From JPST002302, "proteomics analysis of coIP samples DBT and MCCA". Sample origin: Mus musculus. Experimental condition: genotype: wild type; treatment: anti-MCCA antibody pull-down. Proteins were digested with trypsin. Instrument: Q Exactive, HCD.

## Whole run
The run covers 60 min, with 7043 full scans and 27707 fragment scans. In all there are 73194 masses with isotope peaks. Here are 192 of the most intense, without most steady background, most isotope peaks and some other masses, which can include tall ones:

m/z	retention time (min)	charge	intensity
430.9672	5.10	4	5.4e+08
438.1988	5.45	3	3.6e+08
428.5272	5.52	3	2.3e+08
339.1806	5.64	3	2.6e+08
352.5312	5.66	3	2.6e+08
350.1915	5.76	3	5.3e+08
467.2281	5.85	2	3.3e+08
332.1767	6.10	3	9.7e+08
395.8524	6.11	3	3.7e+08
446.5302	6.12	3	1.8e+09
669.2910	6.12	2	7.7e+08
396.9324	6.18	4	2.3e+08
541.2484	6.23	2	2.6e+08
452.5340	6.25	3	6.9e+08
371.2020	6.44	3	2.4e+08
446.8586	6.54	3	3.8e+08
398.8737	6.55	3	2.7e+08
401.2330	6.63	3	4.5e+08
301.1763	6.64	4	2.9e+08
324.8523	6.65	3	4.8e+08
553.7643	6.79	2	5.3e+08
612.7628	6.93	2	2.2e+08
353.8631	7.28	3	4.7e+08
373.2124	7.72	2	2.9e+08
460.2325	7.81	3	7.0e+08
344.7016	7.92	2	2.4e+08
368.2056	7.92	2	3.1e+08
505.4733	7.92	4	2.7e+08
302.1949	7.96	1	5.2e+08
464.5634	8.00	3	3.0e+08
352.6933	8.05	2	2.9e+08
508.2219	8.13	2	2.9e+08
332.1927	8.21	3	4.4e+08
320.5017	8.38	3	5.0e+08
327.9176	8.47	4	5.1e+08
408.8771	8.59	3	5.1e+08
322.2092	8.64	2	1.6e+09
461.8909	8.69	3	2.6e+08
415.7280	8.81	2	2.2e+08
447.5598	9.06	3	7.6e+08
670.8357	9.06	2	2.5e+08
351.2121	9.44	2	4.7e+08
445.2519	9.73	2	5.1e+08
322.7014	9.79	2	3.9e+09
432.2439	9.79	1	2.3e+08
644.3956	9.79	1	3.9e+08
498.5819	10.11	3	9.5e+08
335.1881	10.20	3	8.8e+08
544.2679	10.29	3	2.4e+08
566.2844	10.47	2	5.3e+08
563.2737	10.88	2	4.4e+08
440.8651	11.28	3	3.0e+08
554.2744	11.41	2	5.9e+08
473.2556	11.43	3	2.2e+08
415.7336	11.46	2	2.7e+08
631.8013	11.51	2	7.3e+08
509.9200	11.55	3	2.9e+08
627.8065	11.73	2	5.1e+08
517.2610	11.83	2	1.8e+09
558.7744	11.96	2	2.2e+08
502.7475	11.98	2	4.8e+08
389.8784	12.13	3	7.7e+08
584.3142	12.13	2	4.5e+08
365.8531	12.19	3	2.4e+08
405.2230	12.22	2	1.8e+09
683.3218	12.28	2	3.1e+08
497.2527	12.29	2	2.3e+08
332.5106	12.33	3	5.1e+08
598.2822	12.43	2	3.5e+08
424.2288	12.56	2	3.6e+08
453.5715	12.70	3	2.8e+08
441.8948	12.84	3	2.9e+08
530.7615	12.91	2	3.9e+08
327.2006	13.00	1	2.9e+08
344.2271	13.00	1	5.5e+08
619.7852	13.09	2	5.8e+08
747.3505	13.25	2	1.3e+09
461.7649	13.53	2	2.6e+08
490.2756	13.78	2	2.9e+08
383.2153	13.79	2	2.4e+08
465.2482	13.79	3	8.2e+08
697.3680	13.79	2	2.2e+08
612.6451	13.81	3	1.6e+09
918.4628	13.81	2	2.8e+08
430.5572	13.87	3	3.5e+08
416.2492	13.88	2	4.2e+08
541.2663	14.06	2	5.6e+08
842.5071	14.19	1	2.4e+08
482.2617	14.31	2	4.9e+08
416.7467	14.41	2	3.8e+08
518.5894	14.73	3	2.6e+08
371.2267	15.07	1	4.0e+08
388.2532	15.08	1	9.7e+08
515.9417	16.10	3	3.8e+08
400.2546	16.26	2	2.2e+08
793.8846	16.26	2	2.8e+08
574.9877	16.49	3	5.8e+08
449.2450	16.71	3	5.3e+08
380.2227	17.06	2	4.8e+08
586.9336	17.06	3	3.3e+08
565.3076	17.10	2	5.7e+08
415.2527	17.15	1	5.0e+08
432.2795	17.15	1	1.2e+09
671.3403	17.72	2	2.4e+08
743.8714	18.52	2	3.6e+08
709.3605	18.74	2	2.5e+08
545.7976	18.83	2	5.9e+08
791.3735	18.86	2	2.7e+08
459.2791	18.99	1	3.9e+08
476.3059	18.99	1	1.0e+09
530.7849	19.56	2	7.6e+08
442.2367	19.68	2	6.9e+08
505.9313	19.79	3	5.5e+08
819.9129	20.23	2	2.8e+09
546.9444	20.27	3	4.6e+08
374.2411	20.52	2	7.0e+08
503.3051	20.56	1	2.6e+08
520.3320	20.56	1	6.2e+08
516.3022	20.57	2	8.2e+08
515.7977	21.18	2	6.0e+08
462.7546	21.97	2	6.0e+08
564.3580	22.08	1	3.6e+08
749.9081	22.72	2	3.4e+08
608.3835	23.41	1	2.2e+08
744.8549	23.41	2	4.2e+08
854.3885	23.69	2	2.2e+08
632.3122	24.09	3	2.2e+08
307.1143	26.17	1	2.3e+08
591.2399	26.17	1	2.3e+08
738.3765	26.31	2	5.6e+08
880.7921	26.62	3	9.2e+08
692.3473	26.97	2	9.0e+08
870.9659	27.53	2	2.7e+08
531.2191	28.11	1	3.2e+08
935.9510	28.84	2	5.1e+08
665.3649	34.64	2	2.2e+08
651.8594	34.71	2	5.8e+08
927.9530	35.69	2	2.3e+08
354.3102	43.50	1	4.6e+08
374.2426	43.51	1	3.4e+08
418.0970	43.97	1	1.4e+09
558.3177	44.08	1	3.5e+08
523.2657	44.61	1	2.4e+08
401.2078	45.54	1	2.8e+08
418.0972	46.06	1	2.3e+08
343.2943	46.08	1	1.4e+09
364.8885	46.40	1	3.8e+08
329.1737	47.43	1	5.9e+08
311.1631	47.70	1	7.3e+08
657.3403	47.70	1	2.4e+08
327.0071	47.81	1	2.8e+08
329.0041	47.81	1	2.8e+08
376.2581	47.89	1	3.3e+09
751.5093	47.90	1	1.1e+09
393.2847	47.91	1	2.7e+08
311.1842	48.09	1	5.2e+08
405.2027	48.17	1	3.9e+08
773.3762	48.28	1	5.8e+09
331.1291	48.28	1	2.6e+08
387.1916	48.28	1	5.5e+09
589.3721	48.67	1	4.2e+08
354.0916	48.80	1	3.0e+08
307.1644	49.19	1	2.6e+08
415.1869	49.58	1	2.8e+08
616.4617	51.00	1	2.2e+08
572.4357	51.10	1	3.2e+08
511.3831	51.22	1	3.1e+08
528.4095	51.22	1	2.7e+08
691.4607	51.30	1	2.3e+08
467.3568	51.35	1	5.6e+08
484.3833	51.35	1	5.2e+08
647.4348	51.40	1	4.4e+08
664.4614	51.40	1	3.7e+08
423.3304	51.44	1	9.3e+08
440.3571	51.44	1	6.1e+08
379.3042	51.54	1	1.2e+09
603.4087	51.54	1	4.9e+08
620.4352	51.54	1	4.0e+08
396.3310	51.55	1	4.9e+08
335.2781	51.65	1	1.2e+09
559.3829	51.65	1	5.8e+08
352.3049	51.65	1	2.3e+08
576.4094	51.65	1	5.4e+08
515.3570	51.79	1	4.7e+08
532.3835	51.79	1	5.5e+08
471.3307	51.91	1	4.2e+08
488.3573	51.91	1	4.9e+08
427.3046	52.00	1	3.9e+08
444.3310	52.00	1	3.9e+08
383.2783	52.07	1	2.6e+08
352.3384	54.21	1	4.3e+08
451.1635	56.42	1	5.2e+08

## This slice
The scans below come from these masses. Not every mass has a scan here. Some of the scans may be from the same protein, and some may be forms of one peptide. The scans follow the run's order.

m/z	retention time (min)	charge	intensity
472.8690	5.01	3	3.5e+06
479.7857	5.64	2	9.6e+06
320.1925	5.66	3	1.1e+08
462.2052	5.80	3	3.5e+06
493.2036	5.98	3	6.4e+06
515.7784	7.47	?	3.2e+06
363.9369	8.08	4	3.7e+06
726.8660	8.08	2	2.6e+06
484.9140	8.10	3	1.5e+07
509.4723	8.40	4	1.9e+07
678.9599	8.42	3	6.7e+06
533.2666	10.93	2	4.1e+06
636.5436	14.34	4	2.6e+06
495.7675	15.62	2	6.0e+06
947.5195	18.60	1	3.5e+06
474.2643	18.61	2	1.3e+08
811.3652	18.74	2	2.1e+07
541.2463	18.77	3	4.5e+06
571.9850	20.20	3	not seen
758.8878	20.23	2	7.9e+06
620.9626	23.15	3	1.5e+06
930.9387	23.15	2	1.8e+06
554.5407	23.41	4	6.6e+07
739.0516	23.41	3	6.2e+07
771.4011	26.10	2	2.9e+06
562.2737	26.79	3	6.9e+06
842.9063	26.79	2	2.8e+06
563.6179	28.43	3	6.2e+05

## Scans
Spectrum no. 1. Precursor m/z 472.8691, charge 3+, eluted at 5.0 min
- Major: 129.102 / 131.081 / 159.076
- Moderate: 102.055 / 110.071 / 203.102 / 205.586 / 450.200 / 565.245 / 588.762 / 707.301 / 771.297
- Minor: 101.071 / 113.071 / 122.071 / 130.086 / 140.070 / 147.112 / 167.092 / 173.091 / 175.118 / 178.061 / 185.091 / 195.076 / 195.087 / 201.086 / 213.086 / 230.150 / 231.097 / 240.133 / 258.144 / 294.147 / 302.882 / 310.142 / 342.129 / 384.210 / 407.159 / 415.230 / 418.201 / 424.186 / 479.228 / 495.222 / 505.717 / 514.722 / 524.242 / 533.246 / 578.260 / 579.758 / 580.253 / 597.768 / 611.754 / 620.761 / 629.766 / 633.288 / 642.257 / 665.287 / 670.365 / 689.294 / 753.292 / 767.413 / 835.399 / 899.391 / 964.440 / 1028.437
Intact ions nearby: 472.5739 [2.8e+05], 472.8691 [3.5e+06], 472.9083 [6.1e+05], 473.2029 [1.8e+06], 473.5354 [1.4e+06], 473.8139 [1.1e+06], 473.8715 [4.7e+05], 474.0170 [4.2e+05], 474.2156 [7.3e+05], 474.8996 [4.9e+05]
Marked peaks: {"y(1)": 147.11, "y(2)": 310.14, "y(3)": 424.19, "y(4)": 495.22, "y(5)": 642.26, "y(6)": 771.30, "y(7)": 899.39, "y(7)++": 450.20, "y(8)": 1028.44, "y(8)++": 514.72, "y(9)++": 565.25, "y(10)++": 629.77, "y(11)++": 665.29, "b(2)": 159.08, "y(1)-H2O": 129.10, "y(1)-NH3": 130.09, "y(3)-NH3": 407.16, "y(5)-CH4SO": 578.26, "y(6)-CH4SO": 707.30, "y(6)-H2O": 753.29, "y(7)-CH4SO": 835.40, "y(7)-CH4SO++": 418.20, "y(8)-CH4SO": 964.44, "y(8)-H2O++": 505.72, "y(9)-CH4SO++": 533.25, "y(10)-CH4SO++": 597.77, "y(10)-H2O++": 620.76, "y(11)-CH4SO++": 633.29, "a(2)": 131.08, "int(AE-CO)": 173.09, "int(AE)": 201.09, "int(ET-CO)": 203.10, "int(ET-H2O)": 213.09, "int(EK-CO)": 230.15, "int(ET)": 231.10, "int(EK-H2O)": 240.13, "int(EK)": 258.14, "imm(E)": 102.06}
ID: SAETEKEM[Oxidation]ANM[Dioxidation]K - 90%

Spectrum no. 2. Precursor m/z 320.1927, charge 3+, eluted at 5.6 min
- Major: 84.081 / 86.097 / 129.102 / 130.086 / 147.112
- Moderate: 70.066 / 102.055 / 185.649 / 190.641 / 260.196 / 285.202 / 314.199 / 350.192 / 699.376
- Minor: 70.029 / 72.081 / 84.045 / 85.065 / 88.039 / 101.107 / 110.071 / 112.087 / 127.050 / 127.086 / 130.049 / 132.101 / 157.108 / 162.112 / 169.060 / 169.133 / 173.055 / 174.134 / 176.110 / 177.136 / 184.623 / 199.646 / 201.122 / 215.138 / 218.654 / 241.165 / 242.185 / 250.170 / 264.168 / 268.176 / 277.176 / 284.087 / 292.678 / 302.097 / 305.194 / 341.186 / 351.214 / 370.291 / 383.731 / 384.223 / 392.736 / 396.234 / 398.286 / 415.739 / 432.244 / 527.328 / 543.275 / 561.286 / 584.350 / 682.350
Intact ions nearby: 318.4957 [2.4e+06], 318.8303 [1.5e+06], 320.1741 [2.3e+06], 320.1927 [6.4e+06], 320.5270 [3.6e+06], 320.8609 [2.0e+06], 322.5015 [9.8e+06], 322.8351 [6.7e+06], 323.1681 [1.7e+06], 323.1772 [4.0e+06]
Marked peaks: {"y(1)": 147.11, "y(2)": 260.20, "y(4)": 432.24, "y(5)": 561.29, "b(2)": 285.20, "b(3)": 398.29, "b(3)++": 199.65, "b(4)": 527.33, "b(4)++": 264.17, "b(5)": 584.35, "b(5)++": 292.68, "b(6)": 699.38, "b(6)++": 350.19, "y(1)-H2O": 129.10, "y(1)-NH3": 130.09, "y(2)-H2O": 242.19, "y(5)-H2O": 543.28, "b(2)-NH3": 268.18, "b(3)-H2O++": 190.64, "b(6)-NH3": 682.35, "b(6)-H2O++": 341.19, "a(3)": 370.29, "int(GD)": 173.06, "int(EGD-H2O)": 284.09, "int(EGD)": 302.10, "imm(E-H2O)": 84.05, "imm(K-NH3)": 84.08, "imm(L/I)": 86.10, "imm(D)": 88.04, "imm(K)": 101.11, "imm(E)": 102.06, "imm(R-NH3)": 112.09}
ID: RKLEGDLK - 99%

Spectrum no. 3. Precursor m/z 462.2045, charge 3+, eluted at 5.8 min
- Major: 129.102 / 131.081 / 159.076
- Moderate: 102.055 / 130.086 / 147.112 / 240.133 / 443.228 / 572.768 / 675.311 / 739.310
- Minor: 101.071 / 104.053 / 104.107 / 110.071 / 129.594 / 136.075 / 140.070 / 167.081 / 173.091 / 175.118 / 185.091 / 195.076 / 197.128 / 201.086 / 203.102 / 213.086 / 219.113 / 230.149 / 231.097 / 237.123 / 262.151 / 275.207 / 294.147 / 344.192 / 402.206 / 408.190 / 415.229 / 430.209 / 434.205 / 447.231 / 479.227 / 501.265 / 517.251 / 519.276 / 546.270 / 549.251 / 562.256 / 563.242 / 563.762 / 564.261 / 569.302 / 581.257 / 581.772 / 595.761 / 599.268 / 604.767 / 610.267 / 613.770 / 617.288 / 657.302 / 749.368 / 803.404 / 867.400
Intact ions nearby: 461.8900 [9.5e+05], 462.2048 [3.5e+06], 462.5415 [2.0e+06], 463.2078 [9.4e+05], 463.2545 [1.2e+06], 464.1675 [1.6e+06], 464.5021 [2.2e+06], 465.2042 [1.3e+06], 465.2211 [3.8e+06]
Against scan 1, the neutral mass is about 31.99 Da lighter. The peaks in common include that scan's b(2) and y(1). Moved by the same mass, divided by the ion's charge: that scan's y(5) to 610.27, y(6) to 739.31, y(7) to 867.40, y(7)++ to 434.21, y(9)++ to 549.25.
Marked peaks: {"y(1)": 147.11, "y(2)": 294.15, "y(3)": 408.19, "y(4)": 479.23, "y(5)": 610.27, "y(6)": 739.31, "y(7)": 867.40, "y(7)++": 434.21, "y(9)++": 549.25, "y(10)++": 613.77, "b(2)": 159.08, "y(1)-H2O": 129.10, "y(1)-NH3": 130.09, "y(2)-CH4SO": 230.15, "y(3)-CH4SO": 344.19, "y(4)-CH4SO": 415.23, "y(5)-CH4SO": 546.27, "y(6)-CH4SO": 675.31, "y(7)-CH4SO": 803.40, "y(7)-CH4SO++": 402.21, "y(9)-CH4SO++": 517.25, "y(10)-CH4SO++": 581.77, "y(10)-H2O++": 604.77, "a(2)": 131.08, "imm(E)": 102.06, "imm(M)": 104.05}
ID: SAETEKEMANM[Oxidation]K - 90%

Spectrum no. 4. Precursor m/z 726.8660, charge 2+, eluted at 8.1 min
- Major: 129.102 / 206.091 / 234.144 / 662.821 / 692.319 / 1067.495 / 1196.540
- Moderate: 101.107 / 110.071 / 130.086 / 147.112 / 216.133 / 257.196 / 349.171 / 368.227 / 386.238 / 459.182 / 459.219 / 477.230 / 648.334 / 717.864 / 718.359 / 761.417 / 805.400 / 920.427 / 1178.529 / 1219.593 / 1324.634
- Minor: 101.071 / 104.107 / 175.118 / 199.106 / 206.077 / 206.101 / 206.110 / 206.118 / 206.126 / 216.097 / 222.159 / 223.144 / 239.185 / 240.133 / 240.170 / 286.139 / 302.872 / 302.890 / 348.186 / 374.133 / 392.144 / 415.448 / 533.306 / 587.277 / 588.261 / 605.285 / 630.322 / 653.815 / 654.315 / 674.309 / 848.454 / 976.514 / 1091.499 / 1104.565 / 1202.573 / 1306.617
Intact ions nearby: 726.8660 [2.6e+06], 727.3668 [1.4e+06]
Marked peaks: {"y(1)": 147.11, "y(2)": 234.14, "y(3)": 349.17, "y(4)": 477.23, "y(5)": 605.29, "y(6)": 692.32, "y(7)": 805.40, "y(8)": 920.43, "y(9)": 1067.50, "y(10)": 1196.54, "y(11)": 1324.63, "y(11)++": 662.82, "b(2)": 257.20, "b(3)": 386.24, "b(4)": 533.31, "b(5)": 648.33, "b(6)": 761.42, "b(7)": 848.45, "b(8)": 976.51, "b(9)": 1104.57, "b(10)": 1219.59, "b(11)": 1306.62, "b(11)++": 653.82, "y(1)-H2O": 129.10, "y(1)-NH3": 130.09, "y(2)-H2O": 216.13, "y(4)-H2O": 459.22, "y(5)-H2O": 587.28, "y(5)-NH3": 588.26, "y(6)-H2O": 674.31, "y(10)-H2O": 1178.53, "b(2)-H2O": 239.19, "b(2)-NH3": 240.17, "b(3)-H2O": 368.23, "b(5)-H2O": 630.32, "b(10)-NH3": 1202.57, "a(1)": 101.11, "prec-H2O++": 717.86, "prec-NH3++": 718.36, "int(SQ)": 216.10, "int(EFD-H2O)": 374.13, "int(EFD)": 392.14, "int(SQQN[Deamidated])": 459.18, "imm(Q)": 101.07, "b(11)++ isotope": 654.32}
ID: KKEFDISQQN[Deamidated]SK - 99%

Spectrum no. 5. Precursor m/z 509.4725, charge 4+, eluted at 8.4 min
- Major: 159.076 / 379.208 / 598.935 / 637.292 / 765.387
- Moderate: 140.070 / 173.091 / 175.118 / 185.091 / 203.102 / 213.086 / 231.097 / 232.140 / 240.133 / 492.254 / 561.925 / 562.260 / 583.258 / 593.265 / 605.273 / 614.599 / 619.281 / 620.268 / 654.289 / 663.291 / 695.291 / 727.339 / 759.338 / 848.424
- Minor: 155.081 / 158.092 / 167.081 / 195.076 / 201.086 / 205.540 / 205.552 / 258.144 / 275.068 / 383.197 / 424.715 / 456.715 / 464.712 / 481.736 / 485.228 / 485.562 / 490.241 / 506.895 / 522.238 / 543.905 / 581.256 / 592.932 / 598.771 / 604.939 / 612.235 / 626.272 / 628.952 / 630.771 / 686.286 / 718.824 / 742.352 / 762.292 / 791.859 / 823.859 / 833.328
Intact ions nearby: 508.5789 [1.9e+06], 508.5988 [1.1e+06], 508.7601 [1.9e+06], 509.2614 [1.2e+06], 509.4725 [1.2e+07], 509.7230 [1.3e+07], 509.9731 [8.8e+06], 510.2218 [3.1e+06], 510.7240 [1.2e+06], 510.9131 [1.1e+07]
Relative to scan 1, this peptide measures about 618.28 Da heavier. The peaks in common include scan 1's b(2). Moved by the same mass, divided by the ion's charge: that scan's y(1) to 765.39 (y(6) here), y(7)++ to 759.34 (y(12)++ here), y(8)++ to 823.86 (y(13)++ here).
Marked peaks: {"y(1)": 175.12, "y(2)": 232.14, "y(3)": 379.21, "y(5)": 637.29, "y(6)": 765.39, "y(6)++": 383.20, "y(7)++": 456.72, "y(10)++": 630.77, "y(11)++": 695.29, "y(12)++": 759.34, "y(13)++": 823.86, "y(14)+++": 583.26, "y(15)+++": 626.27, "b(2)": 159.08, "y(1)-NH3": 158.09, "y(4)-H2O": 490.24, "y(5)-H2O": 619.28, "y(5)-NH3": 620.27, "y(7)-CH4SO": 848.42, "y(7)-CH4SO++": 424.72, "y(10)-CH4SO++": 598.77, "y(11)-CH4SO++": 663.29, "y(11)-H2O++": 686.29, "y(12)-CH4SO++": 727.34, "y(13)-CH4SO++": 791.86, "int(AE-CO)": 173.09, "int(AE)": 201.09, "int(ET-CO)": 203.10, "int(ET-H2O)": 213.09, "int(ET)": 231.10, "int(EK-H2O)": 240.13, "int(EK)": 258.14}
ID: SAETEKEM[Dioxidation]ANM[Oxidation]KEEFGR - 85%

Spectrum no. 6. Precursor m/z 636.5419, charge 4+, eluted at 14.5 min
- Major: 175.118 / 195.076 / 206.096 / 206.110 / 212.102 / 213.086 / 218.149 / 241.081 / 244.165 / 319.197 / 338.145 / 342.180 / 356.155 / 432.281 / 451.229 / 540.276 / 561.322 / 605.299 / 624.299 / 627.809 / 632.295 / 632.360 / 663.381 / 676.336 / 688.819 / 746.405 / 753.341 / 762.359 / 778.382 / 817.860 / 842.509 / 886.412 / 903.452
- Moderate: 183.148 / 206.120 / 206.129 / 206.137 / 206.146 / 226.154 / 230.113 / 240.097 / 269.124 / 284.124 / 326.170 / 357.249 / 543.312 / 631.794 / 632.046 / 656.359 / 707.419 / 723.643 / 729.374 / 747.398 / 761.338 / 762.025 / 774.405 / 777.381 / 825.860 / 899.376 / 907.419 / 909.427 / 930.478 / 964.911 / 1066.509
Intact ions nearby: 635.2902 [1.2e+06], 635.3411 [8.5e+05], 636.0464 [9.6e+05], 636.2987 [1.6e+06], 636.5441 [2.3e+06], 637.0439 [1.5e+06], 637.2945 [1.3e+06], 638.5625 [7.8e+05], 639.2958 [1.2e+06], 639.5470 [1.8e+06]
Marked peaks: {"y(2)": 218.15, "y(3)": 319.20, "y(4)": 432.28, "y(5)": 561.32, "y(6)": 632.36, "y(7)": 746.41, "y(8)": 909.43, "b(5)": 605.30, "b(10)++": 624.30, "b(11)++": 688.82, "b(12)++": 753.34, "b(13)++": 817.86, "b(14)++": 899.38, "y(5)-H2O": 543.31, "y(7)-NH3": 729.37}
ID: VKEM[Oxidation]TERLEDEEEM[Dioxidation]NAELTAK - 90%

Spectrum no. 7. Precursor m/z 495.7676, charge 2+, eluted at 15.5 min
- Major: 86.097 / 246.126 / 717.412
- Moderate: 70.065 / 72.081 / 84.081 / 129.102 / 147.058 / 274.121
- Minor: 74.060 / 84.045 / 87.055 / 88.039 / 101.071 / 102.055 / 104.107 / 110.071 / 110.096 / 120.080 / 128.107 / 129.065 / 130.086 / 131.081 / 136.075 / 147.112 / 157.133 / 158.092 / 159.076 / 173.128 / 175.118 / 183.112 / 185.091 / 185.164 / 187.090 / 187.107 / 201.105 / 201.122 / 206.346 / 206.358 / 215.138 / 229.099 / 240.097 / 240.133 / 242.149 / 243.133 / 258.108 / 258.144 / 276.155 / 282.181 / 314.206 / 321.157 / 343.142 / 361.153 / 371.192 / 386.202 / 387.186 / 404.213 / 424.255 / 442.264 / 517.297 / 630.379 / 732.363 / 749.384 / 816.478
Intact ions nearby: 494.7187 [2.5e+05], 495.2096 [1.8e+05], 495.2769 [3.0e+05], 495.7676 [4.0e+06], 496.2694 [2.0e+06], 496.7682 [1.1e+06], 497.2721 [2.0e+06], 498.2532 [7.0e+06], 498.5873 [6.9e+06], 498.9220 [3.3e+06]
Marked peaks: {"y(1)": 147.11, "y(2)": 276.16, "y(3)": 404.21, "y(4)": 517.30, "y(5)": 630.38, "y(6)": 717.41, "y(7)": 816.48, "b(2)": 274.12, "b(3)": 361.15, "y(1)-H2O": 129.10, "y(1)-NH3": 130.09, "y(2)-H2O": 258.14, "y(3)-H2O": 386.20, "y(3)-NH3": 387.19, "b(3)-H2O": 343.14, "a(1)": 147.06, "a(2)": 246.13, "int(SL-CO)": 173.13, "int(SL-H2O)": 183.11, "int(VS)": 187.11, "int(SL)": 201.12, "int(QE-H2O)": 240.10, "int(LQ)": 242.15, "int(QE)": 258.11, "int(SLL)": 314.21, "int(LQE)": 371.19, "int(SLLQ)": 442.26, "imm(V)": 72.08, "imm(E-H2O)": 84.05, "imm(K-NH3)": 84.08, "imm(L/I)": 86.10, "imm(Q)": 101.07, "imm(E)": 102.06}
ID: [Carbamyl]-MVSLLQEK - 85%

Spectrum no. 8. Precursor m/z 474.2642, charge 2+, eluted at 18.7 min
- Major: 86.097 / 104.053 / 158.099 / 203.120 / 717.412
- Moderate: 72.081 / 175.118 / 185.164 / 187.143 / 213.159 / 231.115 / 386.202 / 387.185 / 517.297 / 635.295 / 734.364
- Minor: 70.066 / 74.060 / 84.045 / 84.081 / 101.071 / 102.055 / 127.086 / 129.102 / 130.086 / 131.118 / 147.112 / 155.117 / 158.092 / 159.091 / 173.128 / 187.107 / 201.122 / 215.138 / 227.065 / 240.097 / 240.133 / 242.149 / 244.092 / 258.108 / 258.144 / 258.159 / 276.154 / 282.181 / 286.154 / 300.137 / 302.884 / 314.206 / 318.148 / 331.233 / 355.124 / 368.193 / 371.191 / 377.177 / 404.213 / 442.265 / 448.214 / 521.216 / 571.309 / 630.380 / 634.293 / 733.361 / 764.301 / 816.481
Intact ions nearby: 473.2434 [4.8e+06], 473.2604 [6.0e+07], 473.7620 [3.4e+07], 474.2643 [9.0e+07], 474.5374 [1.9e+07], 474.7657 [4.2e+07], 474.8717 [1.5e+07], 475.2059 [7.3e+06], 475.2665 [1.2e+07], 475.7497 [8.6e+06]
Relative to scan 7, the neutral mass is about 43.01 Da lighter. Recurring here: that scan's y(1), y(2), y(3), y(4), y(5), y(6) and y(7). Moved by the same mass: scan 7's b(2) to 231.12, b(3) to 318.15.
Marked peaks: {"y(1)": 147.11, "y(2)": 276.15, "y(3)": 404.21, "y(4)": 517.30, "y(5)": 630.38, "y(6)": 717.41, "y(7)": 816.48, "b(2)": 231.12, "b(3)": 318.15, "y(1)-H2O": 129.10, "y(1)-NH3": 130.09, "y(2)-H2O": 258.14, "y(3)-H2O": 386.20, "y(3)-NH3": 387.19, "b(3)-H2O": 300.14, "a(2)": 203.12, "int(SL-CO)": 173.13, "int(VS)": 187.11, "int(SL)": 201.12, "int(QE-H2O)": 240.10, "int(LQ)": 242.15, "int(QE)": 258.11, "int(SLL)": 314.21, "int(LQE)": 371.19, "int(SLLQ)": 442.27, "imm(V)": 72.08, "imm(E-H2O)": 84.05, "imm(K-NH3)": 84.08, "imm(L/I)": 86.10, "imm(Q)": 101.07, "imm(E)": 102.06, "imm(M)": 104.05}
ID: MVSLLQEK - 99%

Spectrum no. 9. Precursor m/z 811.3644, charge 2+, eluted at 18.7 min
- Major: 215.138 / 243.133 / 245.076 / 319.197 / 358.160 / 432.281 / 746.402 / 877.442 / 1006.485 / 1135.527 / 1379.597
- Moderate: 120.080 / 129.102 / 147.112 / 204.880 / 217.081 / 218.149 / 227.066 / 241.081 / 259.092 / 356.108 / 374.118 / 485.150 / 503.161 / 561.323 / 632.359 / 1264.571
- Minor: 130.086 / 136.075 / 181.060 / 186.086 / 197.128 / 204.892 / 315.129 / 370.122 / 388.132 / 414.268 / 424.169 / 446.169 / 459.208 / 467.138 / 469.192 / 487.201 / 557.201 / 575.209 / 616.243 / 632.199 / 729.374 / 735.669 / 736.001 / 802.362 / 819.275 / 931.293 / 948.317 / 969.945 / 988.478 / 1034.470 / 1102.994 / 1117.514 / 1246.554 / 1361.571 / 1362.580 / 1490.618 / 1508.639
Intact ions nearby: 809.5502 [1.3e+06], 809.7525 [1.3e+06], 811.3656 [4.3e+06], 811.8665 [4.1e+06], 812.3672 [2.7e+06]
Against scan 6, the neutral mass is about 921.42 Da lighter. Shared peaks include that scan's y(2), y(3), y(4), y(5), y(6) and y(7).
Marked peaks: {"y(1)": 147.11, "y(2)": 218.15, "y(3)": 319.20, "y(4)": 432.28, "y(5)": 561.32, "y(6)": 632.36, "y(7)": 746.40, "y(8)": 877.44, "y(9)": 1006.49, "y(10)": 1135.53, "y(11)": 1264.57, "y(12)": 1379.60, "y(13)": 1508.64, "b(2)": 243.13, "b(3)": 358.16, "b(4)": 487.20, "b(5)": 616.24, "y(1)-H2O": 129.10, "y(1)-NH3": 130.09, "y(4)-H2O": 414.27, "y(7)-NH3": 729.37, "y(9)-H2O": 988.48, "y(10)-H2O": 1117.51, "y(11)-H2O": 1246.55, "y(12)-NH3": 1362.58, "y(13)-H2O": 1490.62, "b(4)-H2O": 469.19, "a(2)": 215.14, "a(4)": 459.21, "prec-H2O++": 802.36, "int(NA)": 186.09, "int(ED-CO)": 217.08, "int(ED-H2O)": 227.07, "int(EE-H2O)": 241.08, "int(ED)": 245.08, "int(EE)": 259.09, "int(NAE)": 315.13, "int(EDE-H2O)": 356.11, "int(EEE-H2O)": 370.12, "int(EDE)": 374.12, "int(EEE)": 388.13, "int(EMNA)": 446.17, "int(EDEE)": 503.16}
ID: LEDEEEMNAELTAK - 99%

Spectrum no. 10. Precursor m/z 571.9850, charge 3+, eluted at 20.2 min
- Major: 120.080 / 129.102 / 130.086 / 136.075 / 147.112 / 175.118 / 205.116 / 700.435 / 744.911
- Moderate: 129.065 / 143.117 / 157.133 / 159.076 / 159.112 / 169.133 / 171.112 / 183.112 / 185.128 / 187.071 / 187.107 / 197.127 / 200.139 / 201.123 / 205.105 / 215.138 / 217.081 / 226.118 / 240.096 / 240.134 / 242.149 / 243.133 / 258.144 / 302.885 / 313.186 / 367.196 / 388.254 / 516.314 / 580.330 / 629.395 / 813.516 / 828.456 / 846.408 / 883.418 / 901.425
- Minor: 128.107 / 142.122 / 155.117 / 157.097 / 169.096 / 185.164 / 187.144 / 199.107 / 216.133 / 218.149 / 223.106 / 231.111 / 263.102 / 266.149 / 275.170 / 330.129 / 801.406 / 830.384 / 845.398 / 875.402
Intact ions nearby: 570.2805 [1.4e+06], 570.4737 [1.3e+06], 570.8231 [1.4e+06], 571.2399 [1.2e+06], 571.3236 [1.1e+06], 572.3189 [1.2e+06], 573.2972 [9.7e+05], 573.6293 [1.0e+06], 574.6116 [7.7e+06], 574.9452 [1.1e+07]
Marked peaks: {"y(1)": 147.11, "y(2)": 275.17, "y(3)": 388.25, "y(4)": 516.31, "y(5)": 629.40, "y(6)": 700.44, "y(7)": 813.52, "b(2)": 216.13, "b(7)": 830.38, "b(8)": 901.43, "y(1)-H2O": 129.10, "y(1)-NH3": 130.09, "y(2)-NH3": 258.14, "b(2)-NH3": 199.11, "b(8)-H2O": 883.42, "int(QAL)": 313.19}
ID: SKIEDEQALALQLQK - 99%

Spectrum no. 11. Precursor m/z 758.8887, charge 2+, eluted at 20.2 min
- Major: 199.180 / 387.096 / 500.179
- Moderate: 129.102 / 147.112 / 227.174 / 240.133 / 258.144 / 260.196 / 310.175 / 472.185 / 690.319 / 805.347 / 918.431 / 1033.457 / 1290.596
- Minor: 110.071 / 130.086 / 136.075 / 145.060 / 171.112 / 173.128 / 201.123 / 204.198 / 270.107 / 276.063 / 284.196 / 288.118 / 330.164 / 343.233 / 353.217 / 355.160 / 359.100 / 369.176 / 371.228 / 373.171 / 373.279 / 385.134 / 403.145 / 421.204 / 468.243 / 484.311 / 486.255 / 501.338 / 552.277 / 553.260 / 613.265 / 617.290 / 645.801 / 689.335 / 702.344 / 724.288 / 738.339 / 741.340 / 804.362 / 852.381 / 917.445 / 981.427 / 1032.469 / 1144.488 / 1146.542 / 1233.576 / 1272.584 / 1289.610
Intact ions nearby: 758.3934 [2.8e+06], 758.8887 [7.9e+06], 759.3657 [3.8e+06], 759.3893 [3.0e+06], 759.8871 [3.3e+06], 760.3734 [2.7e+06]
Marked peaks: {"y(1)": 147.11, "y(2)": 310.18, "y(4)": 553.26, "y(5)": 690.32, "y(6)": 805.35, "y(7)": 918.43, "y(8)": 1033.46, "y(9)": 1146.54, "y(10)": 1233.58, "y(10)++": 617.29, "y(11)": 1290.60, "y(11)++": 645.80, "y(12)++": 702.34, "b(2)": 227.17, "b(3)": 284.20, "b(4)": 371.23, "b(5)": 484.31, "y(1)-H2O": 129.10, "y(1)-NH3": 130.09, "y(3)-H2O": 421.20, "y(11)-H2O": 1272.58, "b(4)-H2O": 353.22, "a(2)": 199.18, "a(4)": 343.23, "int(GS)": 145.06, "int(LG)": 171.11, "int(SL-CO)": 173.13, "int(SL)": 201.12, "int(LGS-H2O)": 240.13, "int(LGS)": 258.14, "int(GSLD)": 373.17, "imm(H)": 110.07, "imm(Y)": 136.08}
ID: LLGSLDIDHNQ[Deamidated]YK - 55%; or LLGSLDIDHN[Deamidated]QYK - 40%

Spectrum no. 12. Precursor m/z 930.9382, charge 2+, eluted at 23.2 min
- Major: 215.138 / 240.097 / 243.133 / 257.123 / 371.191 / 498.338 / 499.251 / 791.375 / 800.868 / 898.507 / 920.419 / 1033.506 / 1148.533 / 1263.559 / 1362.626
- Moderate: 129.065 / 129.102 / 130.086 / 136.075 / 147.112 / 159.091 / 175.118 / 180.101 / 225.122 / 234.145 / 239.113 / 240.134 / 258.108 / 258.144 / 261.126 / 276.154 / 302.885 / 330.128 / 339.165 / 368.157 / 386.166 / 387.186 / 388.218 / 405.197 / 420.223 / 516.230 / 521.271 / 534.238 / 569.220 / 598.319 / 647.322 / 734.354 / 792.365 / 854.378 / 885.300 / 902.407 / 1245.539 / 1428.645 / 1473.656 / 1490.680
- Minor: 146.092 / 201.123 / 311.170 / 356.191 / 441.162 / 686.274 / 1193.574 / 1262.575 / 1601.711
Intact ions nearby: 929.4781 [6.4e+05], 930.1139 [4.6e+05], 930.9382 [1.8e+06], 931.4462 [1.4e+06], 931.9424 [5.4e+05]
Marked peaks: {"y(1)": 147.11, "y(2)": 276.15, "y(3)": 405.20, "y(4)": 534.24, "y(5)": 647.32, "y(6)": 734.35, "y(7)": 791.38, "y(8)": 920.42, "y(9)": 1033.51, "y(10)": 1148.53, "y(11)": 1263.56, "y(12)": 1362.63, "y(13)": 1490.68, "b(2)": 243.13, "b(3)": 371.19, "b(4)": 499.25, "b(5)": 598.32, "y(1)-H2O": 129.10, "y(1)-NH3": 130.09, "y(2)-H2O": 258.14, "y(3)-H2O": 387.19, "y(4)-H2O": 516.23, "y(8)-H2O": 902.41, "y(11)-H2O": 1245.54, "y(13)-NH3": 1473.66, "y(14)-NH3": 1601.71, "y(14)-H2O++": 800.87, "b(2)-H2O": 225.12, "a(2)": 215.14, "int(SL)": 201.12, "int(EQ-H2O)": 240.10, "int(QQ)": 257.12, "int(EQ)": 258.11, "int(VDD)": 330.13, "int(QQV)": 356.19, "int(EQQ-H2O)": 368.16, "int(EQQ)": 386.17}
ID: LEQQVDDLEGSLEQ[Deamidated]EK - 99%

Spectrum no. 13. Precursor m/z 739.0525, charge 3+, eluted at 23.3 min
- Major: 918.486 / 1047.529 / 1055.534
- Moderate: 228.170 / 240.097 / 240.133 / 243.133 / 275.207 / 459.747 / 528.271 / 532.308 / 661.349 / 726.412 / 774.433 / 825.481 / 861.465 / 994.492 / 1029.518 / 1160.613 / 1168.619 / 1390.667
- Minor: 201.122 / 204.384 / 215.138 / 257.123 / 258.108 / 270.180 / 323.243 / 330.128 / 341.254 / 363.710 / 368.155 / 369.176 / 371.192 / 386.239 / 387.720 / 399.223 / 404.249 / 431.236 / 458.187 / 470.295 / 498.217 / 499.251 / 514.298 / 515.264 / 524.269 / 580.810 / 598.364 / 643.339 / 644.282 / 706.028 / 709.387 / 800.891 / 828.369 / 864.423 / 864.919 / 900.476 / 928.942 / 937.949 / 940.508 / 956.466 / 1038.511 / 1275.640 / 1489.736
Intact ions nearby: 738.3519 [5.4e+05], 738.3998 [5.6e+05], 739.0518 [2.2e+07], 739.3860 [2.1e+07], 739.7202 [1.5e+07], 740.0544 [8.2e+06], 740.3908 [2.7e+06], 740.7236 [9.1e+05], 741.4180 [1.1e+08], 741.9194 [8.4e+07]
Marked peaks: {"y(2)": 275.21, "y(3)": 404.25, "y(4)": 532.31, "y(5)": 661.35, "y(6)": 774.43, "y(6)++": 387.72, "y(7)": 861.47, "y(7)++": 431.24, "y(8)": 918.49, "y(8)++": 459.75, "y(9)": 1047.53, "y(9)++": 524.27, "y(10)": 1160.61, "y(10)++": 580.81, "y(11)": 1275.64, "y(12)": 1390.67, "y(13)": 1489.74, "y(16)++": 937.95, "y(17)++": 994.49, "y(18)+++": 706.03, "b(2)": 228.17, "b(3)": 341.25, "b(4)": 470.30, "b(6)": 726.41, "b(6)++": 363.71, "b(7)": 825.48, "b(8)": 940.51, "b(9)": 1055.53, "b(9)++": 528.27, "b(10)": 1168.62, "y(3)-H2O": 386.24, "y(4)-H2O": 514.30, "y(5)-H2O": 643.34, "y(8)-H2O": 900.48, "y(9)-H2O": 1029.52, "y(9)-H2O++": 515.26, "y(14)-NH3++": 800.89, "y(15)-H2O++": 864.42, "y(15)-NH3++": 864.92, "y(16)-H2O++": 928.94, "b(3)-H2O": 323.24, "b(6)-NH3": 709.39, "b(9)-NH3": 1038.51, "int(SL)": 201.12, "int(LE-CO)": 215.14, "int(EQ-H2O)": 240.10, "int(LE)": 243.13, "int(QQ)": 257.12, "int(EQ)": 258.11, "int(VDD)": 330.13, "int(LEQ)": 371.19, "int(QVDD)": 458.19, "int(LEQQ)": 499.25}
ID: VKLEQQVDDLEGSLEQEKK - 99%

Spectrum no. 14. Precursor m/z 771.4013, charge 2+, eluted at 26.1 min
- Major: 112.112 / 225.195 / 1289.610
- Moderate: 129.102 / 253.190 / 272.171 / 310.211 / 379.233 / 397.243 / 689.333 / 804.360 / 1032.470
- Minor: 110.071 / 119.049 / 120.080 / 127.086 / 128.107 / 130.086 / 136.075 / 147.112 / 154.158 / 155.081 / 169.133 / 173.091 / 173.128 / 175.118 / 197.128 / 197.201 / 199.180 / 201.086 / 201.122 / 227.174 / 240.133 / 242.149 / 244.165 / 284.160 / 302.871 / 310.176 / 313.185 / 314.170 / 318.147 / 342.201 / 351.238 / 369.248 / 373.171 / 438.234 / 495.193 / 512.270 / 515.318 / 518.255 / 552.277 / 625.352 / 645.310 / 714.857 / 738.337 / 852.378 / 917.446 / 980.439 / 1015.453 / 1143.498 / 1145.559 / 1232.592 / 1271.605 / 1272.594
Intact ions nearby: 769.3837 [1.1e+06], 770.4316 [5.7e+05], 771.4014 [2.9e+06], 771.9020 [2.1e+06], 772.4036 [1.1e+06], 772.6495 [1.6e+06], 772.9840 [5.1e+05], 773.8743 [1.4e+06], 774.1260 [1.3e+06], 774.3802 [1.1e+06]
Marked peaks: {"y(1)": 147.11, "y(2)": 310.18, "y(3)": 438.23, "y(4)": 552.28, "y(5)": 689.33, "y(6)": 804.36, "y(7)": 917.45, "y(8)": 1032.47, "y(9)": 1145.56, "y(10)": 1232.59, "y(11)": 1289.61, "y(11)++": 645.31, "b(2)": 253.19, "b(3)": 310.21, "b(4)": 397.24, "b(6)": 625.35, "y(1)-H2O": 129.10, "y(1)-NH3": 130.09, "y(8)-NH3": 1015.45, "y(11)-H2O": 1271.61, "y(11)-NH3": 1272.59, "b(4)-H2O": 379.23, "a(1)": 112.11, "a(2)": 225.20, "a(4)": 369.25, "int(SL-CO)": 173.13, "int(SL)": 201.12, "int(LDI)": 342.20, "int(GSLD)": 373.17, "int(DHNQ)": 495.19, "imm(H)": 110.07, "imm(Y)": 136.08}
ID: [Delta:H(2)C(2)]-LLGSLDIDHNQYK - 45%

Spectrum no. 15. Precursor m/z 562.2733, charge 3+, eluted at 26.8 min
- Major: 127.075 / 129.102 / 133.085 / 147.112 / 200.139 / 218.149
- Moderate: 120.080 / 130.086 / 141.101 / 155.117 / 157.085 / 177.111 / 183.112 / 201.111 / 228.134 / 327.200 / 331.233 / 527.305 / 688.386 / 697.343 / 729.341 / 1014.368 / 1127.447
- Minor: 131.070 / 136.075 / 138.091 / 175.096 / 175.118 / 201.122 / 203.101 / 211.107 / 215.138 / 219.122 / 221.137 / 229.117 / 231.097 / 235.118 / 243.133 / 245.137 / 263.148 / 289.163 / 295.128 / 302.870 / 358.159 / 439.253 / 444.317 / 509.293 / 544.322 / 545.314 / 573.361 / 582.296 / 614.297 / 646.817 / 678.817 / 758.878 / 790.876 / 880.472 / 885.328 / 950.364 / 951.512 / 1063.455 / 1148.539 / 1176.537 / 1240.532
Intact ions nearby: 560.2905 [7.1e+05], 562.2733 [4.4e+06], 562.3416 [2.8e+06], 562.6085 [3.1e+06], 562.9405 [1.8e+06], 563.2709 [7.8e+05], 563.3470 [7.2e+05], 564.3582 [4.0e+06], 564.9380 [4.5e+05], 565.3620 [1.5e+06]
Marked peaks: {"y(1)": 147.11, "y(2)": 218.15, "y(3)": 331.23, "y(4)": 444.32, "y(5)": 573.36, "y(8)": 880.47, "y(9)": 951.51, "y(11)++": 614.30, "y(12)++": 678.82, "y(13)++": 729.34, "b(2)": 228.13, "y(1)-H2O": 129.10, "y(1)-NH3": 130.09, "y(2)-NH3": 201.12, "y(11)-CH4SO++": 582.30, "y(12)-CH4SO++": 646.82, "y(13)-CH4SO++": 697.34, "b(2)-NH3": 211.11, "a(2)": 200.14}
ID: NLTEEM[Oxidation]AGLDEIIAK with a sodium ion in place of a proton (+21.982 Da) (unlocalised) - 90%

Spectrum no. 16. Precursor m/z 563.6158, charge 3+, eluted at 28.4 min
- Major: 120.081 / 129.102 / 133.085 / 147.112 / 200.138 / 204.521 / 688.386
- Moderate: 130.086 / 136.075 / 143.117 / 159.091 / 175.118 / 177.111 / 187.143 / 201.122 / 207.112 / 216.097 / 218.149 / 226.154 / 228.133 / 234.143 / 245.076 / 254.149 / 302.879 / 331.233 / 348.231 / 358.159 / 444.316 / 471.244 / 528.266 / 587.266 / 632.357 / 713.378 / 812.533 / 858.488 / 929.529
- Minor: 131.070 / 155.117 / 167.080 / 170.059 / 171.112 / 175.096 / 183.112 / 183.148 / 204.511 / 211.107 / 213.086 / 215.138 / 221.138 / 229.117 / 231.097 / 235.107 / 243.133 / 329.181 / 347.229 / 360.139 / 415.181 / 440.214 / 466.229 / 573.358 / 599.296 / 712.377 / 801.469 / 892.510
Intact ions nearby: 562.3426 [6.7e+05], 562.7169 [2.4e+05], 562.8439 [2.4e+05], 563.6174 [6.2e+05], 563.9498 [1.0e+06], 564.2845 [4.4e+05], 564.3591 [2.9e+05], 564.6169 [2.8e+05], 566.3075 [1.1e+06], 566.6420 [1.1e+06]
Marked peaks: {"y(1)": 147.11, "y(2)": 218.15, "y(3)": 331.23, "y(4)": 444.32, "y(5)": 573.36, "y(6)": 688.39, "y(7)": 801.47, "y(8)": 858.49, "y(9)": 929.53, "b(2)": 254.15, "y(1)-H2O": 129.10, "y(1)-NH3": 130.09, "y(2)-H2O": 200.14, "y(2)-NH3": 201.12, "b(4)-H2O": 466.23, "a(2)": 226.15, "int(LDE)": 358.16, "int(TEE)": 360.14, "int(GLDE)": 415.18, "int(LDEI)": 471.24}
ID: [Delta:H(2)C(2)]-NLTEEM[Oxidation]AGLDEIIAK - 30%

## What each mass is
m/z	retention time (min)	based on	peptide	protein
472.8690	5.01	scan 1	SAETEKEM[Oxidation]ANM[Dioxidation]K	Myh6 (or a close relative)
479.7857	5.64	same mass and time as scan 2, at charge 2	RKLEGDLK	Myh6 (or a close relative)
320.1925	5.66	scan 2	RKLEGDLK	Myh6 (or a close relative)
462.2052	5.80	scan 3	SAETEKEMANM[Oxidation]K	Myh6 (or a close relative)
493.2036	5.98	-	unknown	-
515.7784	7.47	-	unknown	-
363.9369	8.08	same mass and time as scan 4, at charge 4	KKEFDISQQN[Deamidated]SK	Myh6
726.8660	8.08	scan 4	KKEFDISQQN[Deamidated]SK	Myh6
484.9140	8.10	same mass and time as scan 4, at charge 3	KKEFDISQQN[Deamidated]SK	Myh6
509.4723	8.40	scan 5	SAETEKEM[Dioxidation]ANM[Oxidation]KEEFGR	Myh6
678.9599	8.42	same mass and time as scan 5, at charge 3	SAETEKEM[Dioxidation]ANM[Oxidation]KEEFGR	Myh6
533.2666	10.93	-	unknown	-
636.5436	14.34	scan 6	VKEM[Oxidation]TERLEDEEEM[Dioxidation]NAELTAK	Myh6 (or a close relative)
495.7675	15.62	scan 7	[Carbamyl]-MVSLLQEK	Myh6 (or a close relative)
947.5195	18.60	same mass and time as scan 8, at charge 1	MVSLLQEK	Myh6 (or a close relative)
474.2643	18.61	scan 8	MVSLLQEK	Myh6 (or a close relative)
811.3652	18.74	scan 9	LEDEEEMNAELTAK	Myh6 (or a close relative)
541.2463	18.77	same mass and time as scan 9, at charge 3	LEDEEEMNAELTAK	Myh6 (or a close relative)
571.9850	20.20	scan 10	SKIEDEQALALQLQK	Myh6
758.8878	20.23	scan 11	LLGSLDIDHNQ[Deamidated]YK (site uncertain)	Myh6 (or a close relative)
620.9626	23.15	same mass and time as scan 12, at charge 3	LEQQVDDLEGSLEQ[Deamidated]EK	Myh6 (or a close relative)
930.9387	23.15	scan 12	LEQQVDDLEGSLEQ[Deamidated]EK	Myh6 (or a close relative)
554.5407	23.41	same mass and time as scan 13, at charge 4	VKLEQQVDDLEGSLEQEKK	Myh6 (or a close relative)
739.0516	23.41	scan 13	VKLEQQVDDLEGSLEQEKK	Myh6 (or a close relative)
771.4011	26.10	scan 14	[Delta:H(2)C(2)]-LLGSLDIDHNQYK (only a guess)	Myh6 (or a close relative), if the peptide is right
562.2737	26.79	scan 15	NLTEEM[Oxidation]AGLDEIIAK with a sodium ion in place of a proton (+21.982 Da); the site is not settled	Myh6
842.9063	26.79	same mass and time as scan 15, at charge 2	NLTEEM[Oxidation]AGLDEIIAK + a sodium ion in place of a proton (+21.982 Da) (site open)	Myh6
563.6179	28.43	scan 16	[Delta:H(2)C(2)]-NLTEEM[Oxidation]AGLDEIIAK (only a guess)	Myh6, if the peptide is right

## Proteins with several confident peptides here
- Scans 1, 2, 3, 4, 5, 6, 7, 8, 9, 10, 11, 12, 13 and 15: 12 peptides of Myosin-6 (Myh6, Q02566). These scans cover residues 747-759, 844-860, 879-886, 921-941, 979-993, 1027-1045, 1055-1062 and 1084-1108 of its 1938 residues. 8 of the peptides could also come from a close relative. Scans 14 and 16 may belong here too.